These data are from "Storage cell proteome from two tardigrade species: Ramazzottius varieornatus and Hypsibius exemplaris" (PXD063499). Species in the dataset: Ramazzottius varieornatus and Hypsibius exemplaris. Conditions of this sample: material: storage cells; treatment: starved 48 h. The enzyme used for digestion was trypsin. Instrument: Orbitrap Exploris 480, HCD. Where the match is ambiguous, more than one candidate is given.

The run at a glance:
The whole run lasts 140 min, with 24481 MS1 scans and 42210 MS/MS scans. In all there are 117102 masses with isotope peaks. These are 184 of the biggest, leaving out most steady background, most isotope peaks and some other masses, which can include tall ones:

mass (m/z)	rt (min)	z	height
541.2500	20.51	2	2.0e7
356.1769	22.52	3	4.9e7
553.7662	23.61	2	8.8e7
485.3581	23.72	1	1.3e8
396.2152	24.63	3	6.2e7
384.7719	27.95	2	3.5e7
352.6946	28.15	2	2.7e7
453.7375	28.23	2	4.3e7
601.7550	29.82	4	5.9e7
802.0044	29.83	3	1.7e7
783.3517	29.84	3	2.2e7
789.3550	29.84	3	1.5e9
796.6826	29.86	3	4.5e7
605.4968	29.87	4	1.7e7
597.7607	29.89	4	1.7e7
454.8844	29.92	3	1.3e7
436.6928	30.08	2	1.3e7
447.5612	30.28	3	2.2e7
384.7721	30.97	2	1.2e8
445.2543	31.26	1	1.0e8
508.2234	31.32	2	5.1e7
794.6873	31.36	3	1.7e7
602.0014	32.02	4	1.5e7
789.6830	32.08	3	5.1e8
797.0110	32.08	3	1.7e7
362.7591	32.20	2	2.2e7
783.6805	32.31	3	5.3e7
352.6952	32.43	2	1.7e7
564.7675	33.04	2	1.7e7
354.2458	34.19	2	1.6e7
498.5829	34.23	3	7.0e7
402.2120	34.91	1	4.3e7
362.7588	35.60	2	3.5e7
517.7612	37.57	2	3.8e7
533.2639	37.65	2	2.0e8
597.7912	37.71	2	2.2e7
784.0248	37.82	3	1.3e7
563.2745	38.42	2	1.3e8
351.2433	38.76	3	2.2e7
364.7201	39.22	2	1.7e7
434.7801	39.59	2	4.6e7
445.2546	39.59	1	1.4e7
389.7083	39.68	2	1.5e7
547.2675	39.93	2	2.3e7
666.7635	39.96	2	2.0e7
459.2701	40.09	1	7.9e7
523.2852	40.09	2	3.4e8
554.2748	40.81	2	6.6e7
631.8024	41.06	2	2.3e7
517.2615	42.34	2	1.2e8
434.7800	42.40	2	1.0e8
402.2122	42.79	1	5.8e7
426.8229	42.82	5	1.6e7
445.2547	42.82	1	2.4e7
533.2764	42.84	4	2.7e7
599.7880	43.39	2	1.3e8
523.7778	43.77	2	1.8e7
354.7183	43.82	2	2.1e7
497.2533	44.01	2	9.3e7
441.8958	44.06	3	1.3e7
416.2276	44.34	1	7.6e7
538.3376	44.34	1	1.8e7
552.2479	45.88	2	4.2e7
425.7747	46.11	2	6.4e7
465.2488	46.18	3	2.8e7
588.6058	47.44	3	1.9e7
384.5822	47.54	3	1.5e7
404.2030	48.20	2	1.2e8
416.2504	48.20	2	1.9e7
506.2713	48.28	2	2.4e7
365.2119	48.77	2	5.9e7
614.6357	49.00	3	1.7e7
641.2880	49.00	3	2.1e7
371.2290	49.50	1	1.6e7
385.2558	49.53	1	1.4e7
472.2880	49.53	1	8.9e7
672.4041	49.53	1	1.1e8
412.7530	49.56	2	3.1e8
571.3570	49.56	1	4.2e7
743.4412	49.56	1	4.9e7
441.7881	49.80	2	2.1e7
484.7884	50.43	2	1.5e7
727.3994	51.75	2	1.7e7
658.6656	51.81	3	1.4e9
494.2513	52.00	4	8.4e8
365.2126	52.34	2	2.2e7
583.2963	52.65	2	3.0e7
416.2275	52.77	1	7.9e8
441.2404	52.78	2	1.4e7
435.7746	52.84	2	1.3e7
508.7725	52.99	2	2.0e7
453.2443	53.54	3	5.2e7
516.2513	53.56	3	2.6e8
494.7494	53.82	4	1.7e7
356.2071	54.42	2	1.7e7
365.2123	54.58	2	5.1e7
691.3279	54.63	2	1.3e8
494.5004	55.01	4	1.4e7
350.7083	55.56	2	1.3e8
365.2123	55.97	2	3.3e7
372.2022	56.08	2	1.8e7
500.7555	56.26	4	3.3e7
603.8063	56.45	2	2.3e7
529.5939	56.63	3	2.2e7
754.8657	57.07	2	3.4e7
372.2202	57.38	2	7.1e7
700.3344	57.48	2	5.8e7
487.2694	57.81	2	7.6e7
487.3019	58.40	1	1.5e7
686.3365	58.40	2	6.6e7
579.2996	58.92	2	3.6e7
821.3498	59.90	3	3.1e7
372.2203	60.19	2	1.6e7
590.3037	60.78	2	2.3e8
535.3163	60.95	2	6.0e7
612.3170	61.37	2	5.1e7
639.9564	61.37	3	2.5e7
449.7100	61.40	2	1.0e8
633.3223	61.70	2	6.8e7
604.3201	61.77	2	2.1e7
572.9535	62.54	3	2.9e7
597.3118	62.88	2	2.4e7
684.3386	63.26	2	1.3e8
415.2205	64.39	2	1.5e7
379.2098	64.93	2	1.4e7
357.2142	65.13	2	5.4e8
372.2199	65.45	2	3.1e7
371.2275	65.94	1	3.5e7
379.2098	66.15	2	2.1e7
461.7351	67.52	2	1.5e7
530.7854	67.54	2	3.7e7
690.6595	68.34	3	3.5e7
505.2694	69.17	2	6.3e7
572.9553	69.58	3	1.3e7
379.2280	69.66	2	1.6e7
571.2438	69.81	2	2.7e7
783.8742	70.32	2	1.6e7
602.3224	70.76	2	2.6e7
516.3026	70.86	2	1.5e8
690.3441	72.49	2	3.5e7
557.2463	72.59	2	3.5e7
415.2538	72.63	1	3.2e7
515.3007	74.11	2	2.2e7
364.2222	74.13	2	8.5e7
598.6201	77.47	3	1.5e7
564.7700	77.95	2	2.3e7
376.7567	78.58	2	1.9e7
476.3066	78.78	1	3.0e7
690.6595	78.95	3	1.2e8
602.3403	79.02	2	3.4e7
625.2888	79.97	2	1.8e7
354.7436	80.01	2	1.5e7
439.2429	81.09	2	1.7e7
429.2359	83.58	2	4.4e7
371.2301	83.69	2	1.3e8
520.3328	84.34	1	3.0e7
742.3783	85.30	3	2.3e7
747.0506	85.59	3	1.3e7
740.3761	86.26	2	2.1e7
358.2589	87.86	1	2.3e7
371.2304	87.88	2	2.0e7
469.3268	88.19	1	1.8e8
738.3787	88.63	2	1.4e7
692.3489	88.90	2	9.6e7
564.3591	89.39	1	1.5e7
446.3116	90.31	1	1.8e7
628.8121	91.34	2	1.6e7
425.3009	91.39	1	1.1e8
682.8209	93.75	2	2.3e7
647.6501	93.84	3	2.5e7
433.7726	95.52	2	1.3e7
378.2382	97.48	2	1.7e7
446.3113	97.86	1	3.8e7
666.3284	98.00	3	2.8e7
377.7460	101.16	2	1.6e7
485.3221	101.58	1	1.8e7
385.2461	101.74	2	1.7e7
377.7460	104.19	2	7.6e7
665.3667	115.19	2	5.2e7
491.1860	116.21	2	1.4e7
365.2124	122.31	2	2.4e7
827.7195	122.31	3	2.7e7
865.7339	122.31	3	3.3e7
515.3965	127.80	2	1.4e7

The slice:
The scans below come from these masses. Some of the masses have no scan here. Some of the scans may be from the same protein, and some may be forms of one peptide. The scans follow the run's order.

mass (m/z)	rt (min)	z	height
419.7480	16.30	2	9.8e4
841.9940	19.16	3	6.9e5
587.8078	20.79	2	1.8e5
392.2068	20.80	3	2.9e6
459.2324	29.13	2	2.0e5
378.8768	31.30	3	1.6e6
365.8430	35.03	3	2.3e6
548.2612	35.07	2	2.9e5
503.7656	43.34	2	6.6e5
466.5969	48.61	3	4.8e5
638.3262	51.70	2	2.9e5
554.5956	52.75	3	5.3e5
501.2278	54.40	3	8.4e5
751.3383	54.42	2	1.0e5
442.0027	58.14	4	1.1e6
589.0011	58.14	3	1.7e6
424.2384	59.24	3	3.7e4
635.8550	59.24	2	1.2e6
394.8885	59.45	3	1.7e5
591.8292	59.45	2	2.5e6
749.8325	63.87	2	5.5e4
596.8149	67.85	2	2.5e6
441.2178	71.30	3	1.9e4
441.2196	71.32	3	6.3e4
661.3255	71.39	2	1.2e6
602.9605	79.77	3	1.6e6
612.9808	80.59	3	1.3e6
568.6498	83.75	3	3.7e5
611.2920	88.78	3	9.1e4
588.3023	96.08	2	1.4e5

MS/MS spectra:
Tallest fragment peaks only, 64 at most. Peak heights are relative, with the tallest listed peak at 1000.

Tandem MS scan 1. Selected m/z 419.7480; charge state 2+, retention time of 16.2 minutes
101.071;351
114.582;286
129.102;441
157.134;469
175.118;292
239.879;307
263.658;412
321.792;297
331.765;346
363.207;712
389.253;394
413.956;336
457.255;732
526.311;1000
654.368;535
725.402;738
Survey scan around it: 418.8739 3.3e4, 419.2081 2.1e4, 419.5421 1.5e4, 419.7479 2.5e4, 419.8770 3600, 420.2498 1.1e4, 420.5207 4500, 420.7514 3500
Peak labels: y1 175.118; y3 389.253; y4 526.311; y4²⁺ 263.658; y5 654.368; y6 725.402; y6²⁺ 363.207; a2 157.134; imm. Q 101.071
Candidates:
  IAQHITR: high

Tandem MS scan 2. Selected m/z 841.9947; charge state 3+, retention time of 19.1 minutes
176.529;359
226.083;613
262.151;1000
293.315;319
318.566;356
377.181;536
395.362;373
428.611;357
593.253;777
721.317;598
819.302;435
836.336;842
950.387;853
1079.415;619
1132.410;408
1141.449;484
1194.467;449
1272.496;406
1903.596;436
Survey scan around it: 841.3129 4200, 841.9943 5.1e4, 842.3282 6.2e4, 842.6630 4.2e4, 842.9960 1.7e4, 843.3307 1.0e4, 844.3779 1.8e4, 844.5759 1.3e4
Peak labels: y2 262.151; y3 377.181; y5 593.253; y6 721.317; y7 836.336; y8 950.387; y9 1079.415; y10 1194.467; y19²⁺ 1141.449; y7-NH3 819.302; y19-H2O²⁺ 1132.410; b2-NH3 226.083
Candidates:
  NQQNNRDDETDDENDQDTDSR: high

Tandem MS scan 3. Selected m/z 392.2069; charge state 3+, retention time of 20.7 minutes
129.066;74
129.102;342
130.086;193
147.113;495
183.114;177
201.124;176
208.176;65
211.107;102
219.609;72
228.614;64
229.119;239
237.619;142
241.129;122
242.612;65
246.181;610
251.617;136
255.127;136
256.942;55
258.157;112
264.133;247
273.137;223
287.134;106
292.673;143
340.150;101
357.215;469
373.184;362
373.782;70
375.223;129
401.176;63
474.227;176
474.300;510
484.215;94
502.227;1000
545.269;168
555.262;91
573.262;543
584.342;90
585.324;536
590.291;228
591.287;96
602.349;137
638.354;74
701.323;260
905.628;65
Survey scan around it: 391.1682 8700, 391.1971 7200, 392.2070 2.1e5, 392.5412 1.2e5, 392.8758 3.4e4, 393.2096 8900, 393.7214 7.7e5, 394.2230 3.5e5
Peak labels: y1 147.113; y2 246.181; y3 375.223; y4 474.300; y5 602.349; b2 258.157; b3 373.184; b4 502.227; b4²⁺ 251.617; b5 573.262; b5²⁺ 287.134; b6 701.323; y1-H2O 129.102; y1-NH3 130.086; y3-H2O 357.215; y5-H2O 584.342; y5-NH3 585.324; y5-H2O²⁺ 292.673; b2-NH3 241.129; b4-H2O 484.215; b4-H2O²⁺ 242.612; b5-H2O 555.262; a5 545.269; internal-VE-CO 201.124; internal-VE-H2O 211.107; internal-VE 229.119; internal-RDE 401.176
Candidates:
  TRDEAQVEVK: very high

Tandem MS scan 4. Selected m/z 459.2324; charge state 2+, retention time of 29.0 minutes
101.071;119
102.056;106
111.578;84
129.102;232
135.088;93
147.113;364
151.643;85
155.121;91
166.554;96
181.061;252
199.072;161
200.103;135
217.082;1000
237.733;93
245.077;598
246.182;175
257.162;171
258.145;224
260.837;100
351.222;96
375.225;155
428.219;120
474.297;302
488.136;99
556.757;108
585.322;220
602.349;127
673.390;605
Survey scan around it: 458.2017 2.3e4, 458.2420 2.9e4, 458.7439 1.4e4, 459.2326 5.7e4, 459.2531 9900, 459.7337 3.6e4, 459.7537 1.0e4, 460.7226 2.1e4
Against scan 3, this peptide measures about 257.15 Da lighter. Recurring here: scan 3's y1, y2, y3, y4 and y5. Shifted by that mass: that scan's b4 to 245.077 (b2 here).
Peak labels: y1 147.113; y2 246.182; y3 375.225; y4 474.297; y5 602.349; y6 673.390; b2 245.077; y1-H2O 129.102; y5-NH3 585.322; a2 217.082; internal-AQ 200.103; imm. Q 101.071; imm. E 102.056
Candidates:
  DEAQVEVK: very high

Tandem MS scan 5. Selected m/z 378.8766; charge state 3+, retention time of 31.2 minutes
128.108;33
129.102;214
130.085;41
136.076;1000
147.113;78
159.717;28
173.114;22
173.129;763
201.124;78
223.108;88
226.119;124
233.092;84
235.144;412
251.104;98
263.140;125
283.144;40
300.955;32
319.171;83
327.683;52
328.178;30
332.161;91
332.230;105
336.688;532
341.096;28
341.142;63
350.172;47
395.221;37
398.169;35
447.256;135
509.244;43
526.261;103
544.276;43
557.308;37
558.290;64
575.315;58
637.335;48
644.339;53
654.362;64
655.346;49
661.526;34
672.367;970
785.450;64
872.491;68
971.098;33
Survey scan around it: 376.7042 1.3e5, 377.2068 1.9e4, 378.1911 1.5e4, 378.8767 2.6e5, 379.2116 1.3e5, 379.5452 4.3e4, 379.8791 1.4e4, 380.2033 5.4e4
Peak labels: y1 147.113; y3 332.230; y4 447.256; y5 575.315; y6 672.367; y6²⁺ 336.688; y7 785.450; y8 872.491; b2 263.140; b3 350.172; y1-H2O 129.102; y1-NH3 130.085; y5-H2O 557.308; y5-NH3 558.290; y6-H2O 654.362; y6-NH3 655.346; y6-H2O²⁺ 327.683; y6-NH3²⁺ 328.178; b3-H2O 332.161; a2 235.144; internal-SI-CO 173.129; internal-SI 201.124; internal-YS-CO 223.108; internal-PQ 226.119; internal-YS-H2O 233.092; internal-YS 251.104; internal-PQDG 398.169; internal-PQDGK 526.261; imm. Y 136.076
Candidates:
  VYSIPQDGKK: very high

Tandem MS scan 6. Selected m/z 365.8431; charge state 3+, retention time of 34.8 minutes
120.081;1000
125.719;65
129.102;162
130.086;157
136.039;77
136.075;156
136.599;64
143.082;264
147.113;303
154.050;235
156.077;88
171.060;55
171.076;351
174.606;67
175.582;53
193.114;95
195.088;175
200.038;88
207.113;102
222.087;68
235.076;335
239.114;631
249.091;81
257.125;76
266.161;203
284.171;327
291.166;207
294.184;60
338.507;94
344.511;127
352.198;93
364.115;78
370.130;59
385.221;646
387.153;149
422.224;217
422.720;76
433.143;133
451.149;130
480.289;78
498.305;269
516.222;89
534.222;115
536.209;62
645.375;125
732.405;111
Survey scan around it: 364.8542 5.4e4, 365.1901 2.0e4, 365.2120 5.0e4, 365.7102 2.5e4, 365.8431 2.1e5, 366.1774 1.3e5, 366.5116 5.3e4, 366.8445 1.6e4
Peak labels: y1 147.113; y2 284.171; y3 385.221; y3²⁺ 193.114; y4 498.305; y5 645.375; y6 732.405; b2 235.076; b3 364.115; b4 451.149; y1-H2O 129.102; y1-NH3 130.086; y2-H2O 266.161; y4-H2O 480.289; y7-H2O²⁺ 422.224; y7-NH3²⁺ 422.720; b2-CH4SO 171.076; b4-CH4SO 387.153; b4-H2O 433.143; b5-CH4SO 534.222; precursor-CH4SO³⁺ 344.511; internal-TH 239.114; internal-LTH 352.198; imm. F 120.081
Candidates:
  SM[Oxidation]ESFLTHK: very high

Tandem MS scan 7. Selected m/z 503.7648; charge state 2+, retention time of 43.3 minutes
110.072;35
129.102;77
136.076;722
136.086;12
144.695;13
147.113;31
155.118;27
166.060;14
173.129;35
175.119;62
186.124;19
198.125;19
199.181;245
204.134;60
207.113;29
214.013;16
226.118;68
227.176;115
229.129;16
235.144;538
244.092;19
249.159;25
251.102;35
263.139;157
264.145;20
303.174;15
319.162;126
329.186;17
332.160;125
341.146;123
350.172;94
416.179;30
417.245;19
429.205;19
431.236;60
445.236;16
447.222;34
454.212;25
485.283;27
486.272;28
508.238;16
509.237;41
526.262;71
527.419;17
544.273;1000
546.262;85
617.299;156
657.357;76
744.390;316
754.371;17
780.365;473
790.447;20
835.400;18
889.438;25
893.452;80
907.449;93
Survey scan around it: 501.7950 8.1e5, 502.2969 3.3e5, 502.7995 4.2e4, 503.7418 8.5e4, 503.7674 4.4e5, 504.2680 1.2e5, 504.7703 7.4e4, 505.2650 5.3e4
Compared with scan 5, this peptide measures about 128.09 Da lighter. Recurring here: scan 5's b2, b3 and y1. Shifted by that mass: scan 5's y3 to 204.134 (y2 here), y4 to 319.162 (y3 here), y5 to 447.222 (y4 here), y6 to 544.273 (y5 here), y7 to 657.357 (y6 here).
Peak labels: y1 147.113; y2 204.134; y3 319.162; y4 447.222; y5 544.273; y6 657.357; y6²⁺ 329.186; y7 744.390; y8 907.449; b2 263.139; b3 350.172; y1-H2O 129.102; y2-H2O 186.124; y4-H2O 429.205; y5-H2O 526.262; y8-H2O 889.438; b3-H2O 332.160; a2 235.144; internal-PQ-CO 198.125; internal-PQ 226.118; internal-QD 244.092; internal-YS 251.102; internal-PQD 341.146; imm. Y 136.076
Candidates:
  VYSIPQDGK: very high

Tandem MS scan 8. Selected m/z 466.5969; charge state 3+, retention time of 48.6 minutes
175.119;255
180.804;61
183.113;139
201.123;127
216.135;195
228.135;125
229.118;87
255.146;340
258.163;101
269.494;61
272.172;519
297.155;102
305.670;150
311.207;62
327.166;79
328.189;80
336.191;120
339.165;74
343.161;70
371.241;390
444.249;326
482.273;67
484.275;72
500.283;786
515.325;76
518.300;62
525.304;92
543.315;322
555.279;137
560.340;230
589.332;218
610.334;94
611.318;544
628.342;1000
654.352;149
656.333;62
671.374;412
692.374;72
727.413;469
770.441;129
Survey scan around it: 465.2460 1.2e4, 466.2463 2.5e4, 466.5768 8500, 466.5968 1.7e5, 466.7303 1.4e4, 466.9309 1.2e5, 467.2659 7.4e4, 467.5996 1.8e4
Peak labels: y1 175.119; y2 272.172; y3 371.241; y4 500.283; y5 628.342; y6 727.413; b2 216.135; b4 444.249; b5 543.315; b6 671.374; b6²⁺ 336.191; b7 770.441; y2-NH3 255.146; y4-H2O 482.273; y5-H2O 610.334; y5-NH3 611.318; y5-H2O²⁺ 305.670; b3-H2O 311.207; b5-H2O 525.304; b6-NH3 654.352; internal-ID-CO 201.123; internal-VQ 228.135; internal-ID 229.118; internal-IDV 328.189; internal-DVQ 343.161
Candidates:
  SKIDVQVQEVPR: very high

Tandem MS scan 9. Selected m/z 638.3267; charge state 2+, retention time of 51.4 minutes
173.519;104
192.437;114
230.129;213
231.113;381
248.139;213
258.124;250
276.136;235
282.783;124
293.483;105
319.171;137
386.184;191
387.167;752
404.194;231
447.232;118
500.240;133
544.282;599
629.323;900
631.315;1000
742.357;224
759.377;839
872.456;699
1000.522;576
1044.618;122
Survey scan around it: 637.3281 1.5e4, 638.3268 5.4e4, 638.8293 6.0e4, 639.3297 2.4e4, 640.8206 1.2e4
Peak labels: y3 319.171; y4 447.232; y5 544.282; y6 631.315; y7 759.377; y8 872.456; y9 1000.522; b2 276.136; b3 404.194; y7-NH3 742.357; b2-H2O 258.124; b3-H2O 386.184; b3-NH3 387.167; a2 248.139; precursor-H2O²⁺ 629.323
Candidates:
  QFQLQSPQSGR: very high

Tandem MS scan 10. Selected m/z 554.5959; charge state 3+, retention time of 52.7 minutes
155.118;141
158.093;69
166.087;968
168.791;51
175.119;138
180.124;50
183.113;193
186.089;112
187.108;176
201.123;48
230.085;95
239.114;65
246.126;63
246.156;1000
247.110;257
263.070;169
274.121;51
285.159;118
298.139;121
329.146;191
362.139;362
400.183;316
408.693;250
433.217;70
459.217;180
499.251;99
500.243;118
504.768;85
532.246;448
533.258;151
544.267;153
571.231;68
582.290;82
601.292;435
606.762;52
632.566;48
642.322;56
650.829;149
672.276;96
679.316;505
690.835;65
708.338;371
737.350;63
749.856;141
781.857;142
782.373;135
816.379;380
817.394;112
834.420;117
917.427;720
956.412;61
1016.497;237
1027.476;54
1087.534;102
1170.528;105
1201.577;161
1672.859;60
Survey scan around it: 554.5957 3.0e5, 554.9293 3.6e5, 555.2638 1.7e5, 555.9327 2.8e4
Peak labels: y1 175.119; y2 246.156; y5 532.246; y6 679.316; y7 816.379; y7²⁺ 408.693; y8 917.427; y8²⁺ 459.217; y9 1016.497; y10 1087.534; y10²⁺ 544.267; y11 1201.577; y11²⁺ 601.292; y12²⁺ 650.829; y13²⁺ 708.338; y14²⁺ 781.857; b2 247.110; b3 362.139; y1-NH3 158.093; y7-NH3²⁺ 400.183; y9-NH3²⁺ 500.243; y14-CH4SO²⁺ 749.856; b2-CH4SO 183.113; b3-CH4SO 298.139; b6-CH4SO 582.290; b11-NH3 1170.528; internal-NA 186.089; internal-VT 201.123; internal-TH 239.114; internal-M[Oxidation]D 263.070; internal-VNA 285.159; internal-DVN 329.146
Candidates:
  VM[Oxidation]DVNAVTHFGNDAR: very high

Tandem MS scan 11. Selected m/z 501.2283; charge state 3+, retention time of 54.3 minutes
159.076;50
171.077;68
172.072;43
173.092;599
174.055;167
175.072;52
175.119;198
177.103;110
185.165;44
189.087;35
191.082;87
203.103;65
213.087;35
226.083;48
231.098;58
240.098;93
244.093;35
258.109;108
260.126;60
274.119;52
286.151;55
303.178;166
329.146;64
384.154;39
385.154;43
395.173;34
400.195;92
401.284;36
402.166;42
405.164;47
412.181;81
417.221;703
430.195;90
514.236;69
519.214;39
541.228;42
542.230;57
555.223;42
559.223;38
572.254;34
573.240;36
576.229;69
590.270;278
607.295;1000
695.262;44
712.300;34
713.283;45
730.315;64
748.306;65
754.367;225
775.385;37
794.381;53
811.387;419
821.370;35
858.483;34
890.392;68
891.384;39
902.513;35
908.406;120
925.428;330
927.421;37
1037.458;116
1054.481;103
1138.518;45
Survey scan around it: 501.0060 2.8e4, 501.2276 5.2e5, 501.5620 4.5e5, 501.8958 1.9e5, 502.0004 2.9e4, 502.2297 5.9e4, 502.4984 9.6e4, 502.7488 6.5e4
Peak labels: y1 175.119; y2 303.178; y3 417.221; y4 607.295; y5 754.367; y6 811.387; y7 925.428; y8 1054.481; b2 173.092; b3 260.126; b8 748.306; y2-NH3 286.151; y3-NH3 400.195; y4-NH3 590.270; y7-NH3 908.406; y8-NH3 1037.458; b4-H2O 329.146; b5-H2O 430.195; internal-AS 159.076; internal-ST-H2O 171.077; internal-NG 172.072; internal-SS 175.072; internal-ST 189.087; internal-TE-CO 203.103; internal-TE-H2O 213.087; internal-EN-H2O 226.083; internal-TE 231.098; internal-EN 244.093; internal-GFW[Trp->Kynurenin] 395.173; internal-SSTE 405.164
Candidates:
  TASSTENGFW[Trp->Kynurenin]NQR: high

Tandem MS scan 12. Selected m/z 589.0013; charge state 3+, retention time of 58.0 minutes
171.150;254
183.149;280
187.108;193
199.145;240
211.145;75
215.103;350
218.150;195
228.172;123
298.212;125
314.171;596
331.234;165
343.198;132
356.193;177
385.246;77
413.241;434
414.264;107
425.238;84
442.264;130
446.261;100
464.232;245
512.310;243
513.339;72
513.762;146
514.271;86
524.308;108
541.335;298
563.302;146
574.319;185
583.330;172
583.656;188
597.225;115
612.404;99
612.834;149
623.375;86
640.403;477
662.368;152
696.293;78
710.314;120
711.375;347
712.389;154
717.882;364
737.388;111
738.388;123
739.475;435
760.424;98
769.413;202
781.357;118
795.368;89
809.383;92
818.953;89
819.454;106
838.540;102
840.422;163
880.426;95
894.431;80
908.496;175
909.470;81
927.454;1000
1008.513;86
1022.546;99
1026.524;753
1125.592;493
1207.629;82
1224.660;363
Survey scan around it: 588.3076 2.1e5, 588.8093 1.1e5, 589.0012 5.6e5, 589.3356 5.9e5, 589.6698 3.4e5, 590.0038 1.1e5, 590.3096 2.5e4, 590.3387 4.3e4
Peak labels: y2 218.150; y3 331.234; y4 446.261; y5 574.319; y6 711.375; y6²⁺ 356.193; y7 840.422; y8 927.454; y8²⁺ 464.232; y9 1026.524; y9²⁺ 513.762; y10 1125.592; y10²⁺ 563.302; y11 1224.660; y11²⁺ 612.834; y12²⁺ 662.368; y14²⁺ 769.413; y15²⁺ 818.953; b2 228.172; b3 343.198; b4 442.264; b5 541.335; b6 640.403; b7 739.475; b8 838.540; b13²⁺ 717.882; y9-H2O 1008.513; y11-NH3 1207.629; b2-NH3 211.145; b4-NH3 425.238; b5-NH3 524.308; b6-NH3 623.375; a5 513.339; precursor-NH3³⁺ 583.330; internal-VV-CO 171.150; internal-VS 187.108; internal-VV 199.145; internal-VD 215.103; internal-VVV 298.212; internal-VDV 314.171; internal-VVVS 385.246; internal-VDVV 413.241; y15²⁺ M+1 819.454
Candidates:
  KVDVVVVVSEHQDLAK: very high

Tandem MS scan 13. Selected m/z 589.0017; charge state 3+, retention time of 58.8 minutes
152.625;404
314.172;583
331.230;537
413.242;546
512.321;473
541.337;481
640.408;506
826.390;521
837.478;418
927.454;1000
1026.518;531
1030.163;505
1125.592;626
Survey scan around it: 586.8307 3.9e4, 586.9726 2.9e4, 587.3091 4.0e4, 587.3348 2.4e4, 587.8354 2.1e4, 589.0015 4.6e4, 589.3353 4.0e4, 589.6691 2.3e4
The same precursor as scan 12. The peaks in common include that scan's b5, b6, y3, y8, y9 and y10.
Peak labels: y3 331.230; y8 927.454; y9 1026.518; y10 1125.592; b5 541.337; b6 640.408; internal-VDV 314.172; internal-VDVV 413.242
Candidates:
  KVDVVVVVSEHQDLAK: high

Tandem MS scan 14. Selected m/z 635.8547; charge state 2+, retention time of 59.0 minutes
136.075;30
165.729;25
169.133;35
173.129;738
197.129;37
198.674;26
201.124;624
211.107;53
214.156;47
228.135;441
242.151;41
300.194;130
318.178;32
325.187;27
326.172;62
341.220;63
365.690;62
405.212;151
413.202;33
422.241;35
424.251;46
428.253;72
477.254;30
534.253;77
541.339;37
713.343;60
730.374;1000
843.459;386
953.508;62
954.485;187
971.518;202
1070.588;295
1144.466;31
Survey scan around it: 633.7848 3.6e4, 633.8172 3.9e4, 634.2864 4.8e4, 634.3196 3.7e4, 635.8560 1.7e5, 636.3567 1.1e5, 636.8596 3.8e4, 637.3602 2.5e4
Peak labels: y3 318.178; y4 405.212; y5 534.253; y7 730.374; y7²⁺ 365.690; y8 843.459; y9 971.518; y10 1070.588; b2 201.124; b3 300.194; b4 428.253; b5 541.339; y7-NH3 713.343; y9-H2O 953.508; y9-NH3 954.485; y9-H2O²⁺ 477.254; a2 173.129; internal-PV-CO 169.133; internal-PV 197.129; internal-QL-CO 214.156; internal-VQ 228.135; internal-QL 242.151; internal-PVE 326.172; internal-VQL 341.220; internal-PVES 413.202
Candidates:
  TVVQLPVESGNK: very high

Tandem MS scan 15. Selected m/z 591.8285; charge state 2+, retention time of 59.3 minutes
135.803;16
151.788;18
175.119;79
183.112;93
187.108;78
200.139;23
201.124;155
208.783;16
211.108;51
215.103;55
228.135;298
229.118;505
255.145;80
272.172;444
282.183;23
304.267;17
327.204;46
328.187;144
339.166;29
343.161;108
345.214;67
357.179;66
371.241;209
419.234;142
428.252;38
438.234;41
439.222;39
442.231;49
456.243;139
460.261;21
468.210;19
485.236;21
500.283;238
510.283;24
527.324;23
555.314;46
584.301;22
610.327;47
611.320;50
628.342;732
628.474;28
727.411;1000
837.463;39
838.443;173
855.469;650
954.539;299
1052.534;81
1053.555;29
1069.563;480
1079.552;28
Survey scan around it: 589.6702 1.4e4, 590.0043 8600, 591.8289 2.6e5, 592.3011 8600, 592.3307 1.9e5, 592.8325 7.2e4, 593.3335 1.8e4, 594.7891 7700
Compared with scan 8, the neutral mass is about 215.13 Da lighter. The peaks in common include scan 8's y1, y2, y3, y4, y5 and y6. Moved by the same mass: that scan's b4 to 229.118 (b2 here), b5 to 328.187 (b3 here), b6 to 456.243 (b4 here), b7 to 555.314 (b5 here).
Peak labels: y1 175.119; y2 272.172; y3 371.241; y4 500.283; y5 628.342; y6 727.411; y7 855.469; y8 954.539; y9 1069.563; b2 229.118; b3 328.187; b4 456.243; b5 555.314; y2-NH3 255.145; y5-H2O 610.327; y5-NH3 611.320; y7-H2O 837.463; y7-NH3 838.443; y7-H2O²⁺ 419.234; y9-NH3 1052.534; b2-H2O 211.108; b4-H2O 438.234; b4-NH3 439.222; a2 201.124; a4 428.252; internal-DV-CO 187.108; internal-VQ-CO 200.139; internal-DV 215.103; internal-VQ 228.135; internal-VQV 327.204; internal-VQE-H2O 339.166; internal-DVQ 343.161; internal-VQE 357.179; internal-DVQV 442.231; internal-QVQE 485.236
Candidates:
  IDVQVQEVPR: very high

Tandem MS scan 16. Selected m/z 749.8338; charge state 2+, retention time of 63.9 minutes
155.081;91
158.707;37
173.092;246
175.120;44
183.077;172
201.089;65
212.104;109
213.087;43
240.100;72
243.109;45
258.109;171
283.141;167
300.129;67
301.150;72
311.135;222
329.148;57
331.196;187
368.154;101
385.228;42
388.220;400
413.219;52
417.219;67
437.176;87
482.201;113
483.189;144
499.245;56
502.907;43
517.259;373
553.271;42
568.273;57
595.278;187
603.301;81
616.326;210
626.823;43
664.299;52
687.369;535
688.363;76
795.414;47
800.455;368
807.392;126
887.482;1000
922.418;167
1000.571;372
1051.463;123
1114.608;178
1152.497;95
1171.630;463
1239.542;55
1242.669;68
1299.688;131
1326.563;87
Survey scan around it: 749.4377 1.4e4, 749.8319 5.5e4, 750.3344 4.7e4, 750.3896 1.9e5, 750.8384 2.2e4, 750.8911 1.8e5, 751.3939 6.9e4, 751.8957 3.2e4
Compared with scan 11, this peptide measures about 3.01 Da lighter. Shared peaks include scan 11's b2, y1 and y3. Moved by the same mass: scan 11's y7 to 922.418, y8 to 1051.463.
Peak labels: y1 175.120; y3 417.219; y4 603.301; y6 807.392; y7 922.418; y8 1051.463; y9 1152.497; y10 1239.542; y11 1326.563; b2 173.092; b2-H2O 155.081; b4-H2O 329.148
Candidates:
  TASSTEN[Deamidated]GFWNQR: very high

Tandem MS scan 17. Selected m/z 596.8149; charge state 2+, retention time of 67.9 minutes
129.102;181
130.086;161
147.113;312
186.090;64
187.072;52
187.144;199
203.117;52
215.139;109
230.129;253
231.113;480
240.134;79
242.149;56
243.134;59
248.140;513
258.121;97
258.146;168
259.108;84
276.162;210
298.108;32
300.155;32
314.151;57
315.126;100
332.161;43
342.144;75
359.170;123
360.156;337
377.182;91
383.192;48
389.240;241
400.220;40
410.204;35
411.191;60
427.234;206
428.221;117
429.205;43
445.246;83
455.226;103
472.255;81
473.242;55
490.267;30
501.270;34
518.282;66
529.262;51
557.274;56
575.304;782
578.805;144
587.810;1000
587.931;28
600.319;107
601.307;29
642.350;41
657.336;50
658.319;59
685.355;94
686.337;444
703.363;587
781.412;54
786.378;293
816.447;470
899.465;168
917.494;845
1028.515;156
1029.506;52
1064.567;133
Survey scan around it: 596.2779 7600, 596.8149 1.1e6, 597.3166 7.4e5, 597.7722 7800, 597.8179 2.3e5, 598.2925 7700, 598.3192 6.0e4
Peak labels: y1 147.113; y3 389.240; y4 518.282; y5 575.304; y6 703.363; y7 816.447; y8 917.494; y9 1064.567; b3 377.182; b4 490.267; y1-H2O 129.102; y1-NH3 130.086; y2-H2O 258.146; y6-H2O 685.355; y6-NH3 686.337; b2-H2O 258.121; b2-NH3 259.108; b3-H2O 359.170; b3-NH3 360.156; b4-H2O 472.255; b4-NH3 473.242; b5-H2O 600.319; b6-H2O 657.336; b6-NH3 658.319; b7-H2O 786.378; b8-H2O 899.465; b9-H2O 1028.515; a2 248.140; precursor-H2O²⁺ 587.810; internal-GE 187.072; internal-TL-CO 187.144; internal-TL 215.139; internal-LQ 242.149; internal-EI 243.134; internal-GEI 300.155; internal-TLQG 400.220
Candidates:
  QFTLQGEIEK: very high

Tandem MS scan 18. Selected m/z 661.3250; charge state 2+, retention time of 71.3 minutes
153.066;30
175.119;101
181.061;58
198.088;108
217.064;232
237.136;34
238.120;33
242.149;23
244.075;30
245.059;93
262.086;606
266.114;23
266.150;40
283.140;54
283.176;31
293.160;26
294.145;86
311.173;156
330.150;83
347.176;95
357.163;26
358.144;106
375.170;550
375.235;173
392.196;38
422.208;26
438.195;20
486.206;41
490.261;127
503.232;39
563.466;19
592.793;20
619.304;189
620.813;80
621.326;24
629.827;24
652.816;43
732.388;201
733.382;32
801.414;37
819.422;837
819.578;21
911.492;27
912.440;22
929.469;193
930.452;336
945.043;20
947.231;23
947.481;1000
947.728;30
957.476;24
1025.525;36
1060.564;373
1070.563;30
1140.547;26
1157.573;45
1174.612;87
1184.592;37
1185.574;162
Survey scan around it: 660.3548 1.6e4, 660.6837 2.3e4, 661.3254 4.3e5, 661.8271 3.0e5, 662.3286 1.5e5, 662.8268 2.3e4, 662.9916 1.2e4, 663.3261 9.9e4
Peak labels: y1 175.119; y3 375.235; y4 490.261; y5 619.304; y6 732.388; y7 819.422; y8 947.481; y9 1060.564; y10 1174.612; b2 262.086; b3 375.170; b4 503.232; y7-H2O 801.414; y8-H2O 929.469; y8-NH3 930.452; y10-NH3 1157.573; b2-CH4SO 198.088; b2-H2O 244.075; b2-NH3 245.059; b3-CH4SO 311.173; b3-H2O 357.163; b3-NH3 358.144; b4-NH3 486.206; a3 347.176; precursor-NH3²⁺ 652.816; internal-IQ 242.149
Candidates:
  M[Oxidation]NIQSLEDSIR: very high

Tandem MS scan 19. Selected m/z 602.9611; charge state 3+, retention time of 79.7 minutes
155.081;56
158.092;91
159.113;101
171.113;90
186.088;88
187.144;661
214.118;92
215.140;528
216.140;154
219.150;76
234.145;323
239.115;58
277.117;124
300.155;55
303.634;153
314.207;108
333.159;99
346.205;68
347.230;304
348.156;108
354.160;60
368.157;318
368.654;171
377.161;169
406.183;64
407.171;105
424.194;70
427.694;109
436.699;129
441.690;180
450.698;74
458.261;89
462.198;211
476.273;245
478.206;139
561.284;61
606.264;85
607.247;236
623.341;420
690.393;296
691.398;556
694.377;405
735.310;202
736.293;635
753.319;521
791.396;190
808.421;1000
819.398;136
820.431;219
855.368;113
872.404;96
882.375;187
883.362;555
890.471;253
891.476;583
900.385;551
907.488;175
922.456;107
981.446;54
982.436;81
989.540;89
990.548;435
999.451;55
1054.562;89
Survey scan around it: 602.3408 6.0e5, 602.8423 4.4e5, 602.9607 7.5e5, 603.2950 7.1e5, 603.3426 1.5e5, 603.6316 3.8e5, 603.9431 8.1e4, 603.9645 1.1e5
Peak labels: y2 234.145; y3 347.230; y4 476.273; y5 623.341; y6 694.377; y7 808.421; y8 907.488; y9 1054.562; b4 424.194; b7 753.319; b7²⁺ 377.161; b8 900.385; b8²⁺ 450.698; b9 999.451; y4-H2O 458.261; y7-NH3 791.396; y8-NH3 890.471; b4-H2O 406.183; b4-NH3 407.171; b5-NH3 478.206; b5-H2O²⁺ 239.115; b6-H2O 606.264; b6-NH3 607.247; b6-H2O²⁺ 303.634; b7-H2O 735.310; b7-NH3 736.293; b7-H2O²⁺ 368.157; b8-H2O 882.375; b8-NH3 883.362; b8-H2O²⁺ 441.690; b9-H2O 981.446; b9-NH3 982.436; internal-NA-CO 158.092; internal-NA 186.088; internal-VN 214.118; internal-EF 277.117; internal-NAF 333.159; internal-AFE 348.156; internal-NAFE 462.198
Candidates:
  QASHAEEFVNAFELSK: very high

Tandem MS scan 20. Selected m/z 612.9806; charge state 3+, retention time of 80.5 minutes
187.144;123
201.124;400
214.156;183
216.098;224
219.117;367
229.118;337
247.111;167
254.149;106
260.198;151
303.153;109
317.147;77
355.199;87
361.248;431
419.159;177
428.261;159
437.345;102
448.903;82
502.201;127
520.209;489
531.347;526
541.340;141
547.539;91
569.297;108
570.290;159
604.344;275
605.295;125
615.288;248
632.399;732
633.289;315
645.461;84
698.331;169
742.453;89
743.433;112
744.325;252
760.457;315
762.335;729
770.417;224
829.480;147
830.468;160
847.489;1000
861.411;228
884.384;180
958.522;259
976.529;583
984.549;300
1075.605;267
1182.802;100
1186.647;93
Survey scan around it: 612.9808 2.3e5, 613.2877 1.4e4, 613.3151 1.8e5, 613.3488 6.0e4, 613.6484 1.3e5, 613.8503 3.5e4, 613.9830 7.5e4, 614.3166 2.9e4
Peak labels: y2 260.198; y3 361.248; y5 531.347; y6 632.399; y7 760.457; y8 847.489; y9 976.529; y10 1075.605; b2 247.111; b4 419.159; b5 520.209; b6 633.289; b7 762.335; b8 861.411; y7-H2O 742.453; y7-NH3 743.433; y8-H2O 829.480; y8-NH3 830.468; y9-H2O 958.522; y11-H2O 1186.647; b5-H2O 502.201; b6-CH4SO 569.297; b6-H2O 615.288; b7-H2O 744.325; a2 219.117; a6 605.295; internal-EV-CO 201.124; internal-SQ 216.098; internal-EV 229.118; internal-SQT 317.147
Candidates:
  M[Oxidation]VGDTIEVESQTGITLK: very high

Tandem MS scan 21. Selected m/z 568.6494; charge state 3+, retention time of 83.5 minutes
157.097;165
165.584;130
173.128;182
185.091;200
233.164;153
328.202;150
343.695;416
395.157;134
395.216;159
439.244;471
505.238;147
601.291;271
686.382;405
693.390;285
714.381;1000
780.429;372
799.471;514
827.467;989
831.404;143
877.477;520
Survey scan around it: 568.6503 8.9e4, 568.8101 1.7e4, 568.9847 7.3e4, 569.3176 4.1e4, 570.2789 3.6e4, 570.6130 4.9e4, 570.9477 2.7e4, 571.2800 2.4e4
Peak labels: y6 693.390; y7 780.429; y8 877.477; y8²⁺ 439.244; b5 601.291; b6 714.381; b7 827.467; y3-H2O 328.202; y12-NH3²⁺ 686.382; a2 173.128; a7 799.471; internal-PS-CO 157.097; internal-PS 185.091
Candidates:
  SLDRELLPSFTVQAK: high

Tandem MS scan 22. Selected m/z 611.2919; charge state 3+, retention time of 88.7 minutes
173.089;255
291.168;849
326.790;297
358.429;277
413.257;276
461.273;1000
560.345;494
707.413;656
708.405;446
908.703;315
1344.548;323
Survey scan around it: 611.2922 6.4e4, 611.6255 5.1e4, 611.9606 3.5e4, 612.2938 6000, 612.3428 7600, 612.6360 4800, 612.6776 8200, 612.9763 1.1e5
Peak labels: y3 291.168; y5 461.273; y6 560.345; y7 707.413; b2 173.089
Candidates:
  TAESLYEDSEFVGISGK: high

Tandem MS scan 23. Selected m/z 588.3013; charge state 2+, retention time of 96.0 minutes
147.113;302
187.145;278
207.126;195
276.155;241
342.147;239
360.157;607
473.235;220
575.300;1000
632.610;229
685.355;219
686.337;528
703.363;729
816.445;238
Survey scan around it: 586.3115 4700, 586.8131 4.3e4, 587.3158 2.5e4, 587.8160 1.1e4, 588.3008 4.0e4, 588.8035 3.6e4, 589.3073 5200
Against scan 17, the neutral mass is about 17.03 Da lighter. Recurring here: scan 17's y1, y5, y6 and y7. Moved by the same mass: that scan's b3 to 360.157, b4 to 473.235.
Peak labels: y1 147.113; y2 276.155; y5 575.300; y6 703.363; y7 816.445; b3 360.157; b4 473.235; y6-H2O 685.355; y6-NH3 686.337; b3-H2O 342.147
Candidates:
  [Gln->pyro-Glu]-QFTLQGEIEK: very high

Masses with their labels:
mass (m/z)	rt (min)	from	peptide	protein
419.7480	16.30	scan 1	IAQHITR	Apolipoprotein B-100 (A0A1W0XEP6)
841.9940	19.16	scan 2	NQQNNRDDETDDENDQDTDSR	Apolipoprotein B-100 (A0A1W0XEP6)
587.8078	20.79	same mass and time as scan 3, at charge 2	TRDEAQVEVK	Apolipoprotein B-100 (A0A1W0XEP6)
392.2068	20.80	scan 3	TRDEAQVEVK	Apolipoprotein B-100 (A0A1W0XEP6)
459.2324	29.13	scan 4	DEAQVEVK	Apolipoprotein B-100 (A0A1W0XEP6)
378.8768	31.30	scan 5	VYSIPQDGKK	Apolipoprotein B-100 (A0A1W0XEP6)
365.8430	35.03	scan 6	SM[Oxidation]ESFLTHK	Apolipoprotein B-100 (A0A1W0XEP6)
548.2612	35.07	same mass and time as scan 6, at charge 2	SM[Oxidation]ESFLTHK	Apolipoprotein B-100 (A0A1W0XEP6)
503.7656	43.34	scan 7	VYSIPQDGK	Apolipoprotein B-100 (A0A1W0XEP6)
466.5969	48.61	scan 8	SKIDVQVQEVPR	Apolipoprotein B-100 (A0A1W0XEP6)
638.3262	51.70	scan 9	QFQLQSPQSGR	Apolipoprotein B-100 (A0A1W0XEP6)
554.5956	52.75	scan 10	VM[Oxidation]DVNAVTHFGNDAR	Apolipoprotein B-100 (A0A1W0XEP6)
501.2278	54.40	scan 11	TASSTENGFW[Trp->Kynurenin]NQR	Apolipoprotein B-100 (A0A1W0XEP6)
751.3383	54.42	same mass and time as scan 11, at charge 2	TASSTENGFW[Trp->Kynurenin]NQR	Apolipoprotein B-100 (A0A1W0XEP6)
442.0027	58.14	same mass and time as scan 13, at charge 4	KVDVVVVVSEHQDLAK	Apolipoprotein B-100 (A0A1W0XEP6)
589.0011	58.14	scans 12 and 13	KVDVVVVVSEHQDLAK	Apolipoprotein B-100 (A0A1W0XEP6)
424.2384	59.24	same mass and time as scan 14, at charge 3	TVVQLPVESGNK	Apolipoprotein B-100 (A0A1W0XEP6)
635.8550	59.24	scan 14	TVVQLPVESGNK	Apolipoprotein B-100 (A0A1W0XEP6)
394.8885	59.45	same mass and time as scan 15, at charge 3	IDVQVQEVPR	Apolipoprotein B-100 (A0A1W0XEP6)
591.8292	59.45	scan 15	IDVQVQEVPR	Apolipoprotein B-100 (A0A1W0XEP6)
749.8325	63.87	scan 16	TASSTEN[Deamidated]GFWNQR	Apolipoprotein B-100 (A0A1W0XEP6)
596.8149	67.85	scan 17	QFTLQGEIEK	Apolipoprotein B-100 (A0A1W0XEP6)
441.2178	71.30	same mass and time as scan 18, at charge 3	M[Oxidation]NIQSLEDSIR	Apolipoprotein B-100 (A0A1W0XEP6)
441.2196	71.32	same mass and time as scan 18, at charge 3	M[Oxidation]NIQSLEDSIR	Apolipoprotein B-100 (A0A1W0XEP6)
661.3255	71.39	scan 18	M[Oxidation]NIQSLEDSIR	Apolipoprotein B-100 (A0A1W0XEP6)
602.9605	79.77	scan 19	QASHAEEFVNAFELSK	Apolipoprotein B-100 (A0A1W0XEP6)
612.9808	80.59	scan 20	M[Oxidation]VGDTIEVESQTGITLK	Apolipoprotein B-100 (A0A1W0XEP6)
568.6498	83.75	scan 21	SLDRELLPSFTVQAK	Apolipoprotein B-100 (A0A1W0XEP6)
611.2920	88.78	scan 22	TAESLYEDSEFVGISGK	Apolipoprotein B-100 (A0A1W0XEP6)
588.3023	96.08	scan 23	[Gln->pyro-Glu]-QFTLQGEIEK	Apolipoprotein B-100 (A0A1W0XEP6)

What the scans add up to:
- Scans 1, 2, 3, 4, 5, 6, 7, 8, 9, 10, 11, 12, 13, 14, 15, 16, 17, 18, 19, 20, 21, 22 and 23: 20 peptides of Apolipoprotein B-100 (BV898_00099, A0A1W0XEP6). These scans cover residues 1708-1720, 1746-1760, 1850-1859, 1870-1876, 1979-1999, 2017-2027, 2075-2089, 2095-2125, 2270-2286, 2422-2432, 2565-2574, 2621-2632, 2638-2654, 2696-2711 and 2825-2840 of its 3079 residues.